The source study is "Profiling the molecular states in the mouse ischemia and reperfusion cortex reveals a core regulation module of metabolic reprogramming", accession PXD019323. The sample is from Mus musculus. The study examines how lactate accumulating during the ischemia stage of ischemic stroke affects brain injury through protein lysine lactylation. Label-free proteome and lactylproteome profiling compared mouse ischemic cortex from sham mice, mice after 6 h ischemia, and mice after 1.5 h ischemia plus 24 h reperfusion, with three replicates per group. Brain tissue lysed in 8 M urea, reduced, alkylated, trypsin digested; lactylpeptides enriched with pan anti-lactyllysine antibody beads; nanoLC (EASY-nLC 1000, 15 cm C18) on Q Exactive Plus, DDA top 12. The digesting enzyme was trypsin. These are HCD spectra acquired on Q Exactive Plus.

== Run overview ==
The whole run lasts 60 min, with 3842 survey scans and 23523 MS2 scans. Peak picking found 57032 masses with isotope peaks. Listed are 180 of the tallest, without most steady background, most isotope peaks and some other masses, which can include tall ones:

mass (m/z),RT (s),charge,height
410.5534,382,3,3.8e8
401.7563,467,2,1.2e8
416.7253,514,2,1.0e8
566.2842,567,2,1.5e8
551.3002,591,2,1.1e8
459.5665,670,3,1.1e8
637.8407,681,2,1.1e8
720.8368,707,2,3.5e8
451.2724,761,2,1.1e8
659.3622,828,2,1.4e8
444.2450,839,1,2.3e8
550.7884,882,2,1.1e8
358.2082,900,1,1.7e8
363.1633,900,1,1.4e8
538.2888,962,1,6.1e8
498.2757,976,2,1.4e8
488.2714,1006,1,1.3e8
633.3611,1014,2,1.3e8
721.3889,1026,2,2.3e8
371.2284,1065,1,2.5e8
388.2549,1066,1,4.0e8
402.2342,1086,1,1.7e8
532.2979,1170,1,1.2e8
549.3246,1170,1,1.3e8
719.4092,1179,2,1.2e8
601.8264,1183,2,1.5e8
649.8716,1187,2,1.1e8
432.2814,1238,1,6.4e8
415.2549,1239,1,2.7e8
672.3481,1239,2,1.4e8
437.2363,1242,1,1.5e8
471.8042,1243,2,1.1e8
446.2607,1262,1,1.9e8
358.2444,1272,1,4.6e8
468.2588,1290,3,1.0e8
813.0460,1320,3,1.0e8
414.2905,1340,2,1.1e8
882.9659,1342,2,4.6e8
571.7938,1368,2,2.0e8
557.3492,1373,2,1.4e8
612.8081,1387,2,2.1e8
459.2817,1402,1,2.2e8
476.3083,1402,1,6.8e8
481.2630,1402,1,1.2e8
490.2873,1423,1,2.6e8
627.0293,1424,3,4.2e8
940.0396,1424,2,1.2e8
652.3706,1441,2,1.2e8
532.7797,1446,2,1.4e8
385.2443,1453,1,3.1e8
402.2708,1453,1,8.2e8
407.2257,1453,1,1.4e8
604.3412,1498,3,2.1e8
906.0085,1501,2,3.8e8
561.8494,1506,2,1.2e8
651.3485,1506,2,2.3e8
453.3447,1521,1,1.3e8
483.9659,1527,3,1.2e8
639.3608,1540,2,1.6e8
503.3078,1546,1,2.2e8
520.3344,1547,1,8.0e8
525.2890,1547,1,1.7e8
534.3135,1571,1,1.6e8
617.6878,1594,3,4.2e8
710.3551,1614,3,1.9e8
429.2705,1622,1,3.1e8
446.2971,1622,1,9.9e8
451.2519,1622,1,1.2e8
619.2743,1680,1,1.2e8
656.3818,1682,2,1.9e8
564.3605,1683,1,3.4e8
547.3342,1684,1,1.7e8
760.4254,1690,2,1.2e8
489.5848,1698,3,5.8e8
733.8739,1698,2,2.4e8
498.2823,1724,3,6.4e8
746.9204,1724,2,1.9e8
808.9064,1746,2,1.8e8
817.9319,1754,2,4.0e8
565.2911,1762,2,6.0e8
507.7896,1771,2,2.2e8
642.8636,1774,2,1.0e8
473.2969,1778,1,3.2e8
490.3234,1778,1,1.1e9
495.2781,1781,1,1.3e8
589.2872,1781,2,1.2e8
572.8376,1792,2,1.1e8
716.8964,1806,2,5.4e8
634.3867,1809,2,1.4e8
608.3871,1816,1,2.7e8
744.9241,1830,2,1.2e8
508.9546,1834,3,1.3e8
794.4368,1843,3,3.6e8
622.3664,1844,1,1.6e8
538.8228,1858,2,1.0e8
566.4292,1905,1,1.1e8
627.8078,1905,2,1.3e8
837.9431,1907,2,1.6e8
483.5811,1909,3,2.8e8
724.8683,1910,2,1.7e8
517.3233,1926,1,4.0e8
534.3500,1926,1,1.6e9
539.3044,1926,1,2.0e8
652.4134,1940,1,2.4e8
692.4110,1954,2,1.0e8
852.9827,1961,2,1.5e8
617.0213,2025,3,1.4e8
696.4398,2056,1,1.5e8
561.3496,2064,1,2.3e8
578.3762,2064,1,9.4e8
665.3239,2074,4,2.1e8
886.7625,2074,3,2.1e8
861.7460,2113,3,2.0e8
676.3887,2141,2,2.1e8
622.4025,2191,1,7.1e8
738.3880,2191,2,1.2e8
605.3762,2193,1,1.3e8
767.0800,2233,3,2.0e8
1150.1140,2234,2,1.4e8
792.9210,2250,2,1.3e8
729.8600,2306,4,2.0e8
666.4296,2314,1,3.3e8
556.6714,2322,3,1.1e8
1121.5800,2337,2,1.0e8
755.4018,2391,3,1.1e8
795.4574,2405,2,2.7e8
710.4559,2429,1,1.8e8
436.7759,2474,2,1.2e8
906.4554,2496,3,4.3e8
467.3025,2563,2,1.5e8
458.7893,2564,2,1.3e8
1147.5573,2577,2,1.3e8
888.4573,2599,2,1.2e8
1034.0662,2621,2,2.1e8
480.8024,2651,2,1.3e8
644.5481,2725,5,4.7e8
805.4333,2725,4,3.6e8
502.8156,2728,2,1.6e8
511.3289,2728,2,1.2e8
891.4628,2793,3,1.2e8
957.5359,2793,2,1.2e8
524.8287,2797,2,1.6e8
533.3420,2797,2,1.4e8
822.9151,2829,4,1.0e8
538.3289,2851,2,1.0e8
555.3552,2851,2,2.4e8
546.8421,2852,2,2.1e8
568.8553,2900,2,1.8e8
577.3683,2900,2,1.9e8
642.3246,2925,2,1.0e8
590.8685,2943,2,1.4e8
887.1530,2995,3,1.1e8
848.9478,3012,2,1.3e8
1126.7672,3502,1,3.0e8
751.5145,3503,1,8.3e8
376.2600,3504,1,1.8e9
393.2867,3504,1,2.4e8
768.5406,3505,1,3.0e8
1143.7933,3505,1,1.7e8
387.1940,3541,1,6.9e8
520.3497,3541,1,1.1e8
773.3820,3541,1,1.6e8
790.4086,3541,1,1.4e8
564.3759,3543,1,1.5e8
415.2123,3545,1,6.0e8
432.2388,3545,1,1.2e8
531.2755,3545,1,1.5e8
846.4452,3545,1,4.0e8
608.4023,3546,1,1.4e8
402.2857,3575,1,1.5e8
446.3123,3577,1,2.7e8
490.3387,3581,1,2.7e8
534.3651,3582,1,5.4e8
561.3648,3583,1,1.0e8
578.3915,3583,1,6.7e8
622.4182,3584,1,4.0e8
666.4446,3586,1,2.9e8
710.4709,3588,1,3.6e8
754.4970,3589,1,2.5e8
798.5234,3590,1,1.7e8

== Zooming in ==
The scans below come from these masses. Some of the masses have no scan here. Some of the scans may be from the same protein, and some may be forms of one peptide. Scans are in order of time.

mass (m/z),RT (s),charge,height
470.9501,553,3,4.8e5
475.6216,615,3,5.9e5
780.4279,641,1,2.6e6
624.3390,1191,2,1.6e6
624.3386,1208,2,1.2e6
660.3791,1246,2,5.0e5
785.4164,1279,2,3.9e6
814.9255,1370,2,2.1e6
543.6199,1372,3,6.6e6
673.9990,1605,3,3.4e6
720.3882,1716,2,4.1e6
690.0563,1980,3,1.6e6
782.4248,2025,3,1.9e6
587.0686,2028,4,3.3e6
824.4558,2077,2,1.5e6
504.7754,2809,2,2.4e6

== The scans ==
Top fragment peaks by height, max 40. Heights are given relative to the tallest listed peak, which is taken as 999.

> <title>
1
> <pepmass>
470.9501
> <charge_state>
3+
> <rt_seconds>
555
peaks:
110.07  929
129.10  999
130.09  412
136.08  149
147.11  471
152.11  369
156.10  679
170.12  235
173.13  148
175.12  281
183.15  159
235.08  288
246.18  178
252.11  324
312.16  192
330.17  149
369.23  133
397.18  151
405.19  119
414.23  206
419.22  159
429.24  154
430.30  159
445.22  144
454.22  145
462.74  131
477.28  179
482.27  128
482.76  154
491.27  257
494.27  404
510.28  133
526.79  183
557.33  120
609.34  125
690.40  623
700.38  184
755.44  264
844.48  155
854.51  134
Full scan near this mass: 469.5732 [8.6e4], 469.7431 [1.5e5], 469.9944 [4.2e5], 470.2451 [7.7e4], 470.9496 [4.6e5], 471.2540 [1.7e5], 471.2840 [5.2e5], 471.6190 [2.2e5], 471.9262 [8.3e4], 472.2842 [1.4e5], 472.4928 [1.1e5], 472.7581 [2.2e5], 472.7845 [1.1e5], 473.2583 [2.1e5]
Candidate peptides:
1. K[Lactyl]VEKVTSHAIVK (0.80)
2. KVEK[Lactyl]VTSHAIVK (0.05)
3. anything else (0.15)
These differ only in where the modification sits.
Source protein: Neurofilament medium polypeptide (Nefm, P08553)
Assigned peaks, assuming the first: {"imm(H)": 110.07, "y1-H2O": 129.10, "y1-NH3": 130.09, "y1": 147.11, "a1": 173.13, "y2": 246.18, "int TSHA": 397.18, "b7-NH3²⁺": 414.23, "b3": 429.24, "y4": 430.30, "b8-H2O²⁺": 482.27, "b8-NH3²⁺": 482.76, "b8²⁺": 491.27, "b9²⁺": 526.79, "b4": 557.33, "y7": 755.44, "b7": 844.48, "y8": 854.51}

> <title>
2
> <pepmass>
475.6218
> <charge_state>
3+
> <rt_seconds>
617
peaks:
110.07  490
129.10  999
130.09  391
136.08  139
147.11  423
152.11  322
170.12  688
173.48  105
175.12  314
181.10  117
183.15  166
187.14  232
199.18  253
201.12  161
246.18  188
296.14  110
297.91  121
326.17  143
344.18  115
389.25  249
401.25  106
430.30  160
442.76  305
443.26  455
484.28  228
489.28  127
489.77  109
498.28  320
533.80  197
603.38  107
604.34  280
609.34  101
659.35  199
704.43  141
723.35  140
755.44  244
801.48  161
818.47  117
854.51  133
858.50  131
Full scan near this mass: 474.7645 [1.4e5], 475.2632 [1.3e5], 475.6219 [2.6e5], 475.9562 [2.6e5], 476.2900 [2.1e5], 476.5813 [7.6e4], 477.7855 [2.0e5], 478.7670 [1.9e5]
Candidate peptides:
1. K[hydroxyisobutyryl]VEKVTSHAIVK (0.80)
2. KVEK[hydroxyisobutyryl]VTSHAIVK (0.05)
These differ only in where the modification sits.
Source protein: Neurofilament medium polypeptide (Nefm, P08553)
Assigned peaks, assuming the first: {"imm(H)": 110.07, "y1-H2O": 129.10, "y1-NH3": 130.09, "y1": 147.11, "a1": 187.14, "y2": 246.18, "int SHA": 296.14, "y4": 430.30, "b8-H2O²⁺": 489.28, "b8-NH3²⁺": 489.77, "b8²⁺": 498.28, "b9²⁺": 533.80, "y7": 755.44, "y8": 854.51, "b7": 858.50}

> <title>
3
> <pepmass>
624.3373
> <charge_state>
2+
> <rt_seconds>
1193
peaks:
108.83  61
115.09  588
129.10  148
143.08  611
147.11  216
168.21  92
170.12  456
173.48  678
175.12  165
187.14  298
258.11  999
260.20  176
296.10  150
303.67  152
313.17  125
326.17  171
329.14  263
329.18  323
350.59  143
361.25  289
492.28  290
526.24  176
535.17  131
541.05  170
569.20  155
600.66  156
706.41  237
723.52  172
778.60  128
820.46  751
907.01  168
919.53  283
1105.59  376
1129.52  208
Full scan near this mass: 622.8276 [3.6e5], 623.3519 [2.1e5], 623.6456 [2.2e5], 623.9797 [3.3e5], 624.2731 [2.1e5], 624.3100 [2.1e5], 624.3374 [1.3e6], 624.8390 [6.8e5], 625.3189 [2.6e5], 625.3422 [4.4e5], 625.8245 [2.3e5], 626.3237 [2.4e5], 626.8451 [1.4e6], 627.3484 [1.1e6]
Candidate peptides:
1. AADAVNK[hydroxyisobutyryl]MTIK (0.90)
Source protein: Sorting nexin-2 (Snx2, Q9CWK8)
Assigned peaks: {"a2": 115.09, "y1-H2O": 129.10, "b2": 143.08, "y1": 147.11, "b3": 258.11, "y2": 260.20, "b4": 329.14, "int NK[hydroxyisobutyryl]": 329.18, "y3": 361.25, "y4": 492.28, "y5": 706.41, "y6": 820.46, "y7": 919.53, "y9": 1105.59}

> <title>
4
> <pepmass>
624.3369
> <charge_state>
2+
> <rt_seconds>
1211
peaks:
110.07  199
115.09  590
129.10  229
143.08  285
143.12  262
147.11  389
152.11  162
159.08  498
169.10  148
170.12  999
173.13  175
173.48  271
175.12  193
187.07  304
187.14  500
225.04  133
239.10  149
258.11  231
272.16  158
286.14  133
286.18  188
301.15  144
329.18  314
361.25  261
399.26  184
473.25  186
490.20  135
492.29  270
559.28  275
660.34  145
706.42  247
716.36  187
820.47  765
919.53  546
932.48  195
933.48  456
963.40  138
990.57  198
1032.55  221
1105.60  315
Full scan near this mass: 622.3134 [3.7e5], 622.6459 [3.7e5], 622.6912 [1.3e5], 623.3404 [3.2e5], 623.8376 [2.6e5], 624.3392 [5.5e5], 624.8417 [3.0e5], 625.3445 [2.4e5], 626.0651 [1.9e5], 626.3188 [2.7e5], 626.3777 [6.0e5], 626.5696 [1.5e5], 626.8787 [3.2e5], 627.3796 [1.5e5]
The same precursor as scan 3 and at about the same time. Shared peaks include scan 3's b3, y1, y3, y4, y5, y6, y7 and y9.
Candidate peptides:
1. AADAVNK[hydroxyisobutyryl]MTIK (0.90)
Source protein: Sorting nexin-2 (Snx2, Q9CWK8)
Assigned peaks: {"a2": 115.09, "y1-H2O": 129.10, "b2": 143.08, "y1": 147.11, "b3": 258.11, "int DAV": 286.14, "y3": 361.25, "y4": 492.29, "y5": 706.42, "y6": 820.47, "y7": 919.53, "y8": 990.57, "y9": 1105.60}

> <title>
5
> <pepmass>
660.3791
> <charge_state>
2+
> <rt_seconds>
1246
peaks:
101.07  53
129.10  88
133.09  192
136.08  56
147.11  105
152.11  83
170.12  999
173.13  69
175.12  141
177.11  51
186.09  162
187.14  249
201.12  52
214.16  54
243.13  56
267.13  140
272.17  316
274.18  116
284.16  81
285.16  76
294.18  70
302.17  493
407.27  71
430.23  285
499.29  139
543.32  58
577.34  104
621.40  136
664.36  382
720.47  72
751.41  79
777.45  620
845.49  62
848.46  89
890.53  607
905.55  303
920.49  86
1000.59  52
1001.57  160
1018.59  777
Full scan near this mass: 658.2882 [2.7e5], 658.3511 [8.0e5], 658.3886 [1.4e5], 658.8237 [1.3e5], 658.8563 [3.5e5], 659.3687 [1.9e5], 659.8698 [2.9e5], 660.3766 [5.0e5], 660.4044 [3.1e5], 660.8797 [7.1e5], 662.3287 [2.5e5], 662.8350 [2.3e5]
Candidate peptides:
1. SK[hydroxyisobutyryl]QILSTTTVR (0.90)
Source protein: Vesicular glutamate transporter 2 (Slc17a6, Q8BLE7)
Assigned peaks: {"imm(Q)": 101.07, "int LS-CO": 173.13, "y1": 175.12, "int LS": 201.12, "a2": 274.18, "b2-H2O": 284.16, "b2": 302.17, "b3": 430.23, "b4": 543.32, "y5": 577.34, "y6": 664.36, "y7": 777.45, "y8": 890.53, "y9-H2O": 1000.59, "y9-NH3": 1001.57, "y9": 1018.59}

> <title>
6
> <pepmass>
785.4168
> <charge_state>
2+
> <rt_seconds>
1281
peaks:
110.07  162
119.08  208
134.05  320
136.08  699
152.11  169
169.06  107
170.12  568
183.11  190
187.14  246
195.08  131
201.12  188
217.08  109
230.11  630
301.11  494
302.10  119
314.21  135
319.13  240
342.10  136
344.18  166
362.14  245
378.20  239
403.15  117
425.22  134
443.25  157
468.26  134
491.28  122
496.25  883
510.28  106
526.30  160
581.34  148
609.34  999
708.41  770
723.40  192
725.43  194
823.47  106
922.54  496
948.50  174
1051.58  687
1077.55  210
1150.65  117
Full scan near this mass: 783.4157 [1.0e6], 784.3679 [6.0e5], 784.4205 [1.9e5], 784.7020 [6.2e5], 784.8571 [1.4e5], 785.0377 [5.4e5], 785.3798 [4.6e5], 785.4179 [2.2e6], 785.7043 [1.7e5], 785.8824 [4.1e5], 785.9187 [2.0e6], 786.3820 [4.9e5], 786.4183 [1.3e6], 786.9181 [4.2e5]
Candidate peptides:
1. VTSHAIVK[hydroxyisobutyryl]EVTQGD (0.90)
Source protein: Neurofilament medium polypeptide (Nefm, P08553)
Assigned peaks: {"imm(H)": 110.07, "y1": 134.05, "b2-H2O": 183.11, "b2": 201.12, "int TQ": 230.11, "y3-H2O": 301.11, "y3-NH3": 302.10, "int VK[hydroxyisobutyryl]": 314.21, "y3": 319.13, "int K[hydroxyisobutyryl]E": 344.18, "y4-NH3": 403.15, "b4": 425.22, "int VK[hydroxyisobutyryl]E": 443.25, "a5": 468.26, "b5": 496.25, "b9²⁺": 526.30, "a6": 581.34, "b6": 609.34, "b7": 708.41, "b8": 922.54, "b9": 1051.58, "b10": 1150.65}

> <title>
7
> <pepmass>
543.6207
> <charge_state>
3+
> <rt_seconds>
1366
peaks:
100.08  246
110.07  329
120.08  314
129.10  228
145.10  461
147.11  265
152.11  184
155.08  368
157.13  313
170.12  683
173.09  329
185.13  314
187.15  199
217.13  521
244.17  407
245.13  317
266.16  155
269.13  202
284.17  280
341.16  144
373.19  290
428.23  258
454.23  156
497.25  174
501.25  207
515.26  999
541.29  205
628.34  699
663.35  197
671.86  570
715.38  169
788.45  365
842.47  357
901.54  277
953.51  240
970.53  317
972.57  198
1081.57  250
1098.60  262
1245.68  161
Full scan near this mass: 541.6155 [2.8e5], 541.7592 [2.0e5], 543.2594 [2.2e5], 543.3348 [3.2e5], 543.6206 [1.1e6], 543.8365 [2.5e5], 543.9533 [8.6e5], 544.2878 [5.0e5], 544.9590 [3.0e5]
Candidate peptides:
1. ATNPFQQK[hydroxyisobutyryl]LSGSHK (0.90)
Source protein: Protein tweety homolog 3 (Ttyh3, Q6P5F7)
Assigned peaks: {"imm(H)": 110.07, "imm(F)": 120.08, "y1-H2O": 129.10, "a2": 145.10, "y1": 147.11, "b2-H2O": 155.08, "b2": 173.09, "int PF-CO": 217.13, "int PF": 245.13, "y2-H2O": 266.16, "b3-H2O": 269.13, "y2": 284.17, "int PFQ": 373.19, "y4": 428.23, "y5-H2O": 497.25, "int PFQQ": 501.25, "y5": 515.26, "y9-NH3²⁺": 541.29, "y6": 628.34, "y11-NH3²⁺": 663.35, "y11²⁺": 671.86, "int PFQQK[hydroxyisobutyryl]": 715.38, "y7": 842.47, "y8-NH3": 953.51, "y8": 970.53, "y9-NH3": 1081.57, "y9": 1098.60}

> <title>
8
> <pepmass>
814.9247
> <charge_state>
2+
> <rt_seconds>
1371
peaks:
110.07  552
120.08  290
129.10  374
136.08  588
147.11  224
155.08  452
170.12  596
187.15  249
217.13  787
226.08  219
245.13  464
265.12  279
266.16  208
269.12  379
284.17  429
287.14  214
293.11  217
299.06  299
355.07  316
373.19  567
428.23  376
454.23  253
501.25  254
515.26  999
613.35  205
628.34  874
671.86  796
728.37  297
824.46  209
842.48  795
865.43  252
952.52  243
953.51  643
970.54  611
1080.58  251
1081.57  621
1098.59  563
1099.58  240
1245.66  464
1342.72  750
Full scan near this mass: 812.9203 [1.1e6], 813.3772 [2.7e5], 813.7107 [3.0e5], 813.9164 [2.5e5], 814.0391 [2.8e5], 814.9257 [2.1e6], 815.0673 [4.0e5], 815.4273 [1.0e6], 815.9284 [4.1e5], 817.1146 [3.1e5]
The same neutral mass as scan 7, at another charge and at about the same time. The peaks in common include that scan's y2, y4, y5, y6, y7, y8, y9 and y11²⁺.
Candidate peptides:
1. ATNPFQQK[hydroxyisobutyryl]LSGSHK (0.90)
Source protein: Protein tweety homolog 3 (Ttyh3, Q6P5F7)
Assigned peaks: {"imm(H)": 110.07, "imm(F)": 120.08, "y1-H2O": 129.10, "y1": 147.11, "b2-H2O": 155.08, "int PF-CO": 217.13, "int PF": 245.13, "y2-H2O": 266.16, "b3-H2O": 269.12, "y2": 284.17, "b3": 287.14, "int PFQ": 373.19, "y4": 428.23, "int PFQQ": 501.25, "y5": 515.26, "y6": 628.34, "y11²⁺": 671.86, "y7-H2O": 824.46, "y7": 842.48, "y8-H2O": 952.52, "y8-NH3": 953.51, "y8": 970.54, "y9-H2O": 1080.58, "y9-NH3": 1081.57, "y9": 1098.59, "y10": 1245.66, "y11": 1342.72}

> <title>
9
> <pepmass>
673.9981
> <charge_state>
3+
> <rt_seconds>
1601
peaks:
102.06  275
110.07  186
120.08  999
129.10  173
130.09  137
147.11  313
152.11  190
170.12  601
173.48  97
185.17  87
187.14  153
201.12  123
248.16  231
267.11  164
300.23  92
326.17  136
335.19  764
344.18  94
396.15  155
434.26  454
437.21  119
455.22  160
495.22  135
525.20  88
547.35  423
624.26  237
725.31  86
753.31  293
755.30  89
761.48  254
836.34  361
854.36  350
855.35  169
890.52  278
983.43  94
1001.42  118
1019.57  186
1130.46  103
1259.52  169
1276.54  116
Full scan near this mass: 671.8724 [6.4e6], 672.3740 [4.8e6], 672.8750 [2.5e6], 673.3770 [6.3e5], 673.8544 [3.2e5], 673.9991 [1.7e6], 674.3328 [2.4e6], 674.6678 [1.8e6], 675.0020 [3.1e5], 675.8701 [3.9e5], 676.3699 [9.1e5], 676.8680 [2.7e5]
Candidate peptides:
1. VEEHEETFEEK[hydroxyisobutyryl]LVSTK (0.90)
Source protein: Neurofilament medium polypeptide (Nefm, P08553)
Assigned peaks: {"imm(E)": 102.06, "imm(H)": 110.07, "imm(F)": 120.08, "y1-H2O": 129.10, "y1-NH3": 130.09, "y1": 147.11, "a2": 201.12, "y2": 248.16, "int EH": 267.11, "int EK[hydroxyisobutyryl]-H2O": 326.17, "y3": 335.19, "int EK[hydroxyisobutyryl]": 344.18, "int EEH": 396.15, "y4": 434.26, "b4": 495.22, "int EEHE": 525.20, "y5": 547.35, "b5": 624.26, "a6": 725.31, "b6": 753.31, "y6": 761.48, "b7-H2O": 836.34, "b7": 854.36, "y7": 890.52, "b8": 1001.42, "y8": 1019.57, "b9": 1130.46, "b10": 1259.52}

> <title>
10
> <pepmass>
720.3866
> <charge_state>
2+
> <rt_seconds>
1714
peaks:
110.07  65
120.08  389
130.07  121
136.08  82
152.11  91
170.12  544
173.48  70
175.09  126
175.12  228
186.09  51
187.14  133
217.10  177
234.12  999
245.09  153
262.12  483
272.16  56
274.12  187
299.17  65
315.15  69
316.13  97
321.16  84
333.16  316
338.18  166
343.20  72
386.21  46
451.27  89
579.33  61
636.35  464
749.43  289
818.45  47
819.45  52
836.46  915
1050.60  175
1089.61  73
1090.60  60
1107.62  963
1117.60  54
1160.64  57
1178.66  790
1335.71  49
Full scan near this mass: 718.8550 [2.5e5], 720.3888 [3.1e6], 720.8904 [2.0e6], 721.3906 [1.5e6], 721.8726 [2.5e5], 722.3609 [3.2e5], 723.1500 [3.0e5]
Candidate peptides:
1. NFAGK[hydroxyisobutyryl]SLGQIYR (0.90)
Source protein: Vesicular glutamate transporter 2 (Slc17a6, Q8BLE7)
Assigned peaks: {"imm(F)": 120.08, "imm(Y)": 136.08, "y1": 175.12, "int GQ": 186.09, "a2": 234.12, "b2-NH3": 245.09, "b2": 262.12, "int GK[hydroxyisobutyryl]": 272.16, "int LGQ": 299.17, "b3-H2O": 315.15, "b3-NH3": 316.13, "y2-NH3": 321.16, "b3": 333.16, "y2": 338.18, "int AGK[hydroxyisobutyryl]": 343.20, "int SLGQ": 386.21, "y3": 451.27, "y4": 579.33, "y5": 636.35, "y6": 749.43, "y7-H2O": 818.45, "y7": 836.46, "y8": 1050.60, "y9-H2O": 1089.61, "y9-NH3": 1090.60, "y9": 1107.62, "y10-H2O": 1160.64, "y10": 1178.66}

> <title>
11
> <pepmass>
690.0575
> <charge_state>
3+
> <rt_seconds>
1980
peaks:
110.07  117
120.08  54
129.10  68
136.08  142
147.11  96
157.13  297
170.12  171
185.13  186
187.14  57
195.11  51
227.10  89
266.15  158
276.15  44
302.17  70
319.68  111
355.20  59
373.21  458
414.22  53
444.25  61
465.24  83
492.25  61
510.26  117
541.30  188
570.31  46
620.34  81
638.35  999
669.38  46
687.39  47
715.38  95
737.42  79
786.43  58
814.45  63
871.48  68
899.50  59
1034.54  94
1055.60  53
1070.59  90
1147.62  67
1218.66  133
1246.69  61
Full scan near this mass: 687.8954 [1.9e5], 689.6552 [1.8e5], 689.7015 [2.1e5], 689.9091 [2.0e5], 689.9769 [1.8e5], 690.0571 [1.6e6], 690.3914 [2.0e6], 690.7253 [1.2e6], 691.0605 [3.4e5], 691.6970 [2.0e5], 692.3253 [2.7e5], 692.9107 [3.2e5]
Candidate peptides:
1. LASK[hydroxyisobutyryl]YLHVGYIVPPAPEK (0.90)
Source protein: Sorting nexin-2 (Snx2, Q9CWK8)
Assigned peaks: {"imm(H)": 110.07, "y1-H2O": 129.10, "imm(Y)": 136.08, "y1": 147.11, "a2": 157.13, "b2": 185.13, "int PP": 195.11, "int PE": 227.10, "int PPA": 266.15, "y2": 276.15, "int SK[hydroxyisobutyryl]": 302.17, "y6²⁺": 319.68, "y3-H2O": 355.20, "y3": 373.21, "int YLH": 414.22, "y4": 444.25, "int SK[hydroxyisobutyryl]Y": 465.24, "int PPAPE": 492.25, "y5": 541.30, "y6-H2O": 620.34, "y6": 638.35, "y7": 737.42, "b7": 899.50, "b9": 1055.60, "y10": 1070.59, "b10": 1218.66}

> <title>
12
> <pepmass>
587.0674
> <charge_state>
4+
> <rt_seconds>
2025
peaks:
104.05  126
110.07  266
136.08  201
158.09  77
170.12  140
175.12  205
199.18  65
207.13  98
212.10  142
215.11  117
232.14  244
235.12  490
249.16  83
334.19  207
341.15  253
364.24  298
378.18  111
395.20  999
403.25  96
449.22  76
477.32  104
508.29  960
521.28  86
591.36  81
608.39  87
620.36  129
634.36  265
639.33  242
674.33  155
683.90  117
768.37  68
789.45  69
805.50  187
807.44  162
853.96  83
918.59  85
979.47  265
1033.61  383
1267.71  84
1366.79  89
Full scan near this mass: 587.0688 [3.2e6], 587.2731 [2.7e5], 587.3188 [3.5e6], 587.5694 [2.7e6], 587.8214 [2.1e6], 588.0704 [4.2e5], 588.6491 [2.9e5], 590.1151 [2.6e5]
Candidate peptides:
1. LIHLNK[hydroxyisobutyryl]IDPHVPNEMLYGR (0.90)
Source protein: Glutathione S-transferase LANCL1 (Lancl1, O89112)
Assigned peaks: {"imm(M)": 104.05, "imm(H)": 110.07, "imm(Y)": 136.08, "y1-NH3": 158.09, "y1": 175.12, "a2": 199.18, "int PH-CO": 207.13, "int PN": 212.10, "y2-NH3": 215.11, "y2": 232.14, "int PH": 235.12, "int PHV": 334.19, "int PNE": 341.15, "b3": 364.24, "y3-NH3": 378.18, "y3": 395.20, "b6²⁺": 403.25, "int DPHV": 449.22, "b4": 477.32, "y4": 508.29, "b5": 591.36, "b10²⁺": 634.36, "y5": 639.33, "int PHVPNE": 674.33, "b11²⁺": 683.90, "y6": 768.37, "b13²⁺": 789.45, "b6": 805.50, "b14²⁺": 853.96, "b7": 918.59, "y8": 979.47, "b8": 1033.61, "b10": 1267.71, "b11": 1366.79}

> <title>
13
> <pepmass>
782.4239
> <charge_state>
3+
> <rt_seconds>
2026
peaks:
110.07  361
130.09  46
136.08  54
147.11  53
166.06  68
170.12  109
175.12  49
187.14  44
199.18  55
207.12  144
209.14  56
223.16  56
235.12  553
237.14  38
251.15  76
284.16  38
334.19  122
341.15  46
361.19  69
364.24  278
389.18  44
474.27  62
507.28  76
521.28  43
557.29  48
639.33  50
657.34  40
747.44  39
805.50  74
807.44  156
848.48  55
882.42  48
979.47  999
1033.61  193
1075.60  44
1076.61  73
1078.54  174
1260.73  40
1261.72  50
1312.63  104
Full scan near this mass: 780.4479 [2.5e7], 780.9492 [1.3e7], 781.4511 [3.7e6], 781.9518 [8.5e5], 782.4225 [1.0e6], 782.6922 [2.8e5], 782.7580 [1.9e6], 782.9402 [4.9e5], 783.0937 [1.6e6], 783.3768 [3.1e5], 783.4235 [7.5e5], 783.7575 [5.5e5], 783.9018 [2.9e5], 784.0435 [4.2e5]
Candidate peptides:
1. LIHLNK[hydroxyisobutyryl]IDPHVPNEMLYGR (0.40)
2. anything else (0.60)
Source protein: Glutathione S-transferase LANCL1 (Lancl1, O89112), if the peptide is right
Assigned peaks: {"imm(H)": 110.07, "imm(Y)": 136.08, "y1": 175.12, "a2": 199.18, "int PH-CO": 207.12, "int HV-CO": 209.14, "int IH-CO": 223.16, "int PH": 235.12, "int HV": 237.14, "int IH": 251.15, "int PHV": 334.19, "int PNE": 341.15, "b3": 364.24, "int NK[hydroxyisobutyryl]ID": 557.29, "y5": 639.33, "b6": 805.50, "y7": 882.42, "y8": 979.47, "b8": 1033.61, "y9": 1078.54}

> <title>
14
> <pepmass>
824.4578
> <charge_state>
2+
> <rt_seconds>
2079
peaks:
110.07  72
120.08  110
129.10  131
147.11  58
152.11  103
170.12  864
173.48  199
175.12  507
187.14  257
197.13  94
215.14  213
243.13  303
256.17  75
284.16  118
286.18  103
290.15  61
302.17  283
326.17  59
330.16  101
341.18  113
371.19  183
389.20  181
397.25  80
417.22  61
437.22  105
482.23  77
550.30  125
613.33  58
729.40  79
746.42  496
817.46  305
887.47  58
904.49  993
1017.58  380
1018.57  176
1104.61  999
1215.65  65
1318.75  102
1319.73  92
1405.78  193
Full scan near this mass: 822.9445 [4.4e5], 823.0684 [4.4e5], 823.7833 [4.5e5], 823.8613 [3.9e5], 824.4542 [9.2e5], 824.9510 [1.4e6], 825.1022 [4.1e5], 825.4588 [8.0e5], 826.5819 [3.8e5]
Candidate peptides:
1. IESK[hydroxyisobutyryl]SISAPVIFDR (0.90)
Source protein: Sorting nexin-2 (Snx2, Q9CWK8)
Assigned peaks: {"imm(F)": 120.08, "y1": 175.12, "int PV": 197.13, "a2": 215.14, "b2": 243.13, "y2": 290.15, "a3": 302.17, "b3": 330.16, "int SK[hydroxyisobutyryl]S-H2O": 371.19, "int SK[hydroxyisobutyryl]S": 389.20, "y3": 437.22, "y4": 550.30, "b5-H2O": 613.33, "y6-NH3": 729.40, "y6": 746.42, "y7": 817.46, "y8-NH3": 887.47, "y8": 904.49, "y9": 1017.58, "y10": 1104.61, "y11": 1318.75, "y12": 1405.78}

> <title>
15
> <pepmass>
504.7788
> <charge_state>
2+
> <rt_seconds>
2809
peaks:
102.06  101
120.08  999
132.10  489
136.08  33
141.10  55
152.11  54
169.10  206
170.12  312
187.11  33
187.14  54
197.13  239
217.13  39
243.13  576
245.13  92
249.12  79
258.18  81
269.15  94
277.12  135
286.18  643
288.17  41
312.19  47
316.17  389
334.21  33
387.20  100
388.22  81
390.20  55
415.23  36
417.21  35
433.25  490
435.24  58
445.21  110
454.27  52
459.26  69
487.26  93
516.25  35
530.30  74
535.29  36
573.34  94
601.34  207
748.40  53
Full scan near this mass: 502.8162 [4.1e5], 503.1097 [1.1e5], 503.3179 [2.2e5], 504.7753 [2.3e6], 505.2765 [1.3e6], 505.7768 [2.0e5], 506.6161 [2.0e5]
Candidate peptides:
1. AK[hydroxyisobutyryl]FPAFEL (0.85)
2. anything else (0.15)
Source protein: Glutathione S-transferase LANCL1 (Lancl1, O89112)
Assigned peaks: {"imm(E)": 102.06, "imm(F)": 120.08, "y1": 132.10, "int PA-CO": 141.10, "int PA": 169.10, "int FP-CO": 217.13, "y2-H2O": 243.13, "int FP": 245.13, "int FE-CO": 249.12, "a2": 258.18, "b2-NH3": 269.15, "int FE": 277.12, "b2": 286.18, "int FPA": 316.17, "y3-H2O": 390.20, "b3": 433.25, "int PAFE": 445.21, "int K[hydroxyisobutyryl]FP": 459.26, "b4": 530.30, "a5": 573.34, "b5": 601.34, "b6": 748.40}

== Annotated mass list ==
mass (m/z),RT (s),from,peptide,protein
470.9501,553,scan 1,K[Lactyl]VEKVTSHAIVK (site uncertain),Nefm
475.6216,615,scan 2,K[hydroxyisobutyryl]VEKVTSHAIVK (site uncertain),Nefm
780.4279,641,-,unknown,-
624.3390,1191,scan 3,AADAVNK[hydroxyisobutyryl]MTIK,Snx2
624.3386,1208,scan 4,AADAVNK[hydroxyisobutyryl]MTIK,Snx2
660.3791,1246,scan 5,SK[hydroxyisobutyryl]QILSTTTVR,Slc17a6
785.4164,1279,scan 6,VTSHAIVK[hydroxyisobutyryl]EVTQGD,Nefm
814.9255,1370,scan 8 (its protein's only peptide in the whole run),ATNPFQQK[hydroxyisobutyryl]LSGSHK,Ttyh3 (rests on one peptide)
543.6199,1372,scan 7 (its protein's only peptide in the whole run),ATNPFQQK[hydroxyisobutyryl]LSGSHK,Ttyh3 (rests on one peptide)
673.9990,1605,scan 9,VEEHEETFEEK[hydroxyisobutyryl]LVSTK,Nefm
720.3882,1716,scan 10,NFAGK[hydroxyisobutyryl]SLGQIYR,Slc17a6
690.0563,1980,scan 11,LASK[hydroxyisobutyryl]YLHVGYIVPPAPEK,Snx2
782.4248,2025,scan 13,LIHLNK[hydroxyisobutyryl]IDPHVPNEMLYGR (only a guess),"Lancl1, if the peptide is right"
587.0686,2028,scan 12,LIHLNK[hydroxyisobutyryl]IDPHVPNEMLYGR,Lancl1
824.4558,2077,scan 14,IESK[hydroxyisobutyryl]SISAPVIFDR,Snx2
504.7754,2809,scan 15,AK[hydroxyisobutyryl]FPAFEL,Lancl1

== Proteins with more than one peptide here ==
- Scans 1, 2, 6 and 9: 3 peptides of Neurofilament medium polypeptide (Nefm, P08553). These scans cover residues 815-848 of its 848 residues.
- Scans 3, 4, 11 and 14: 3 peptides of Sorting nexin-2 (Snx2, Q9CWK8). These scans cover residues 113-126, 194-211 and 288-298 of its 519 residues.
- Scans 5 and 10: 2 peptides of Vesicular glutamate transporter 2 (Slc17a6, Q8BLE7). These scans cover residues 18-29 and 375-385 of its 582 residues.
- Scans 12 and 15: 2 peptides of Glutathione S-transferase LANCL1 (Lancl1, O89112). These scans cover residues 137-155 and 392-399 of its 399 residues. Scan 13 may belong here too.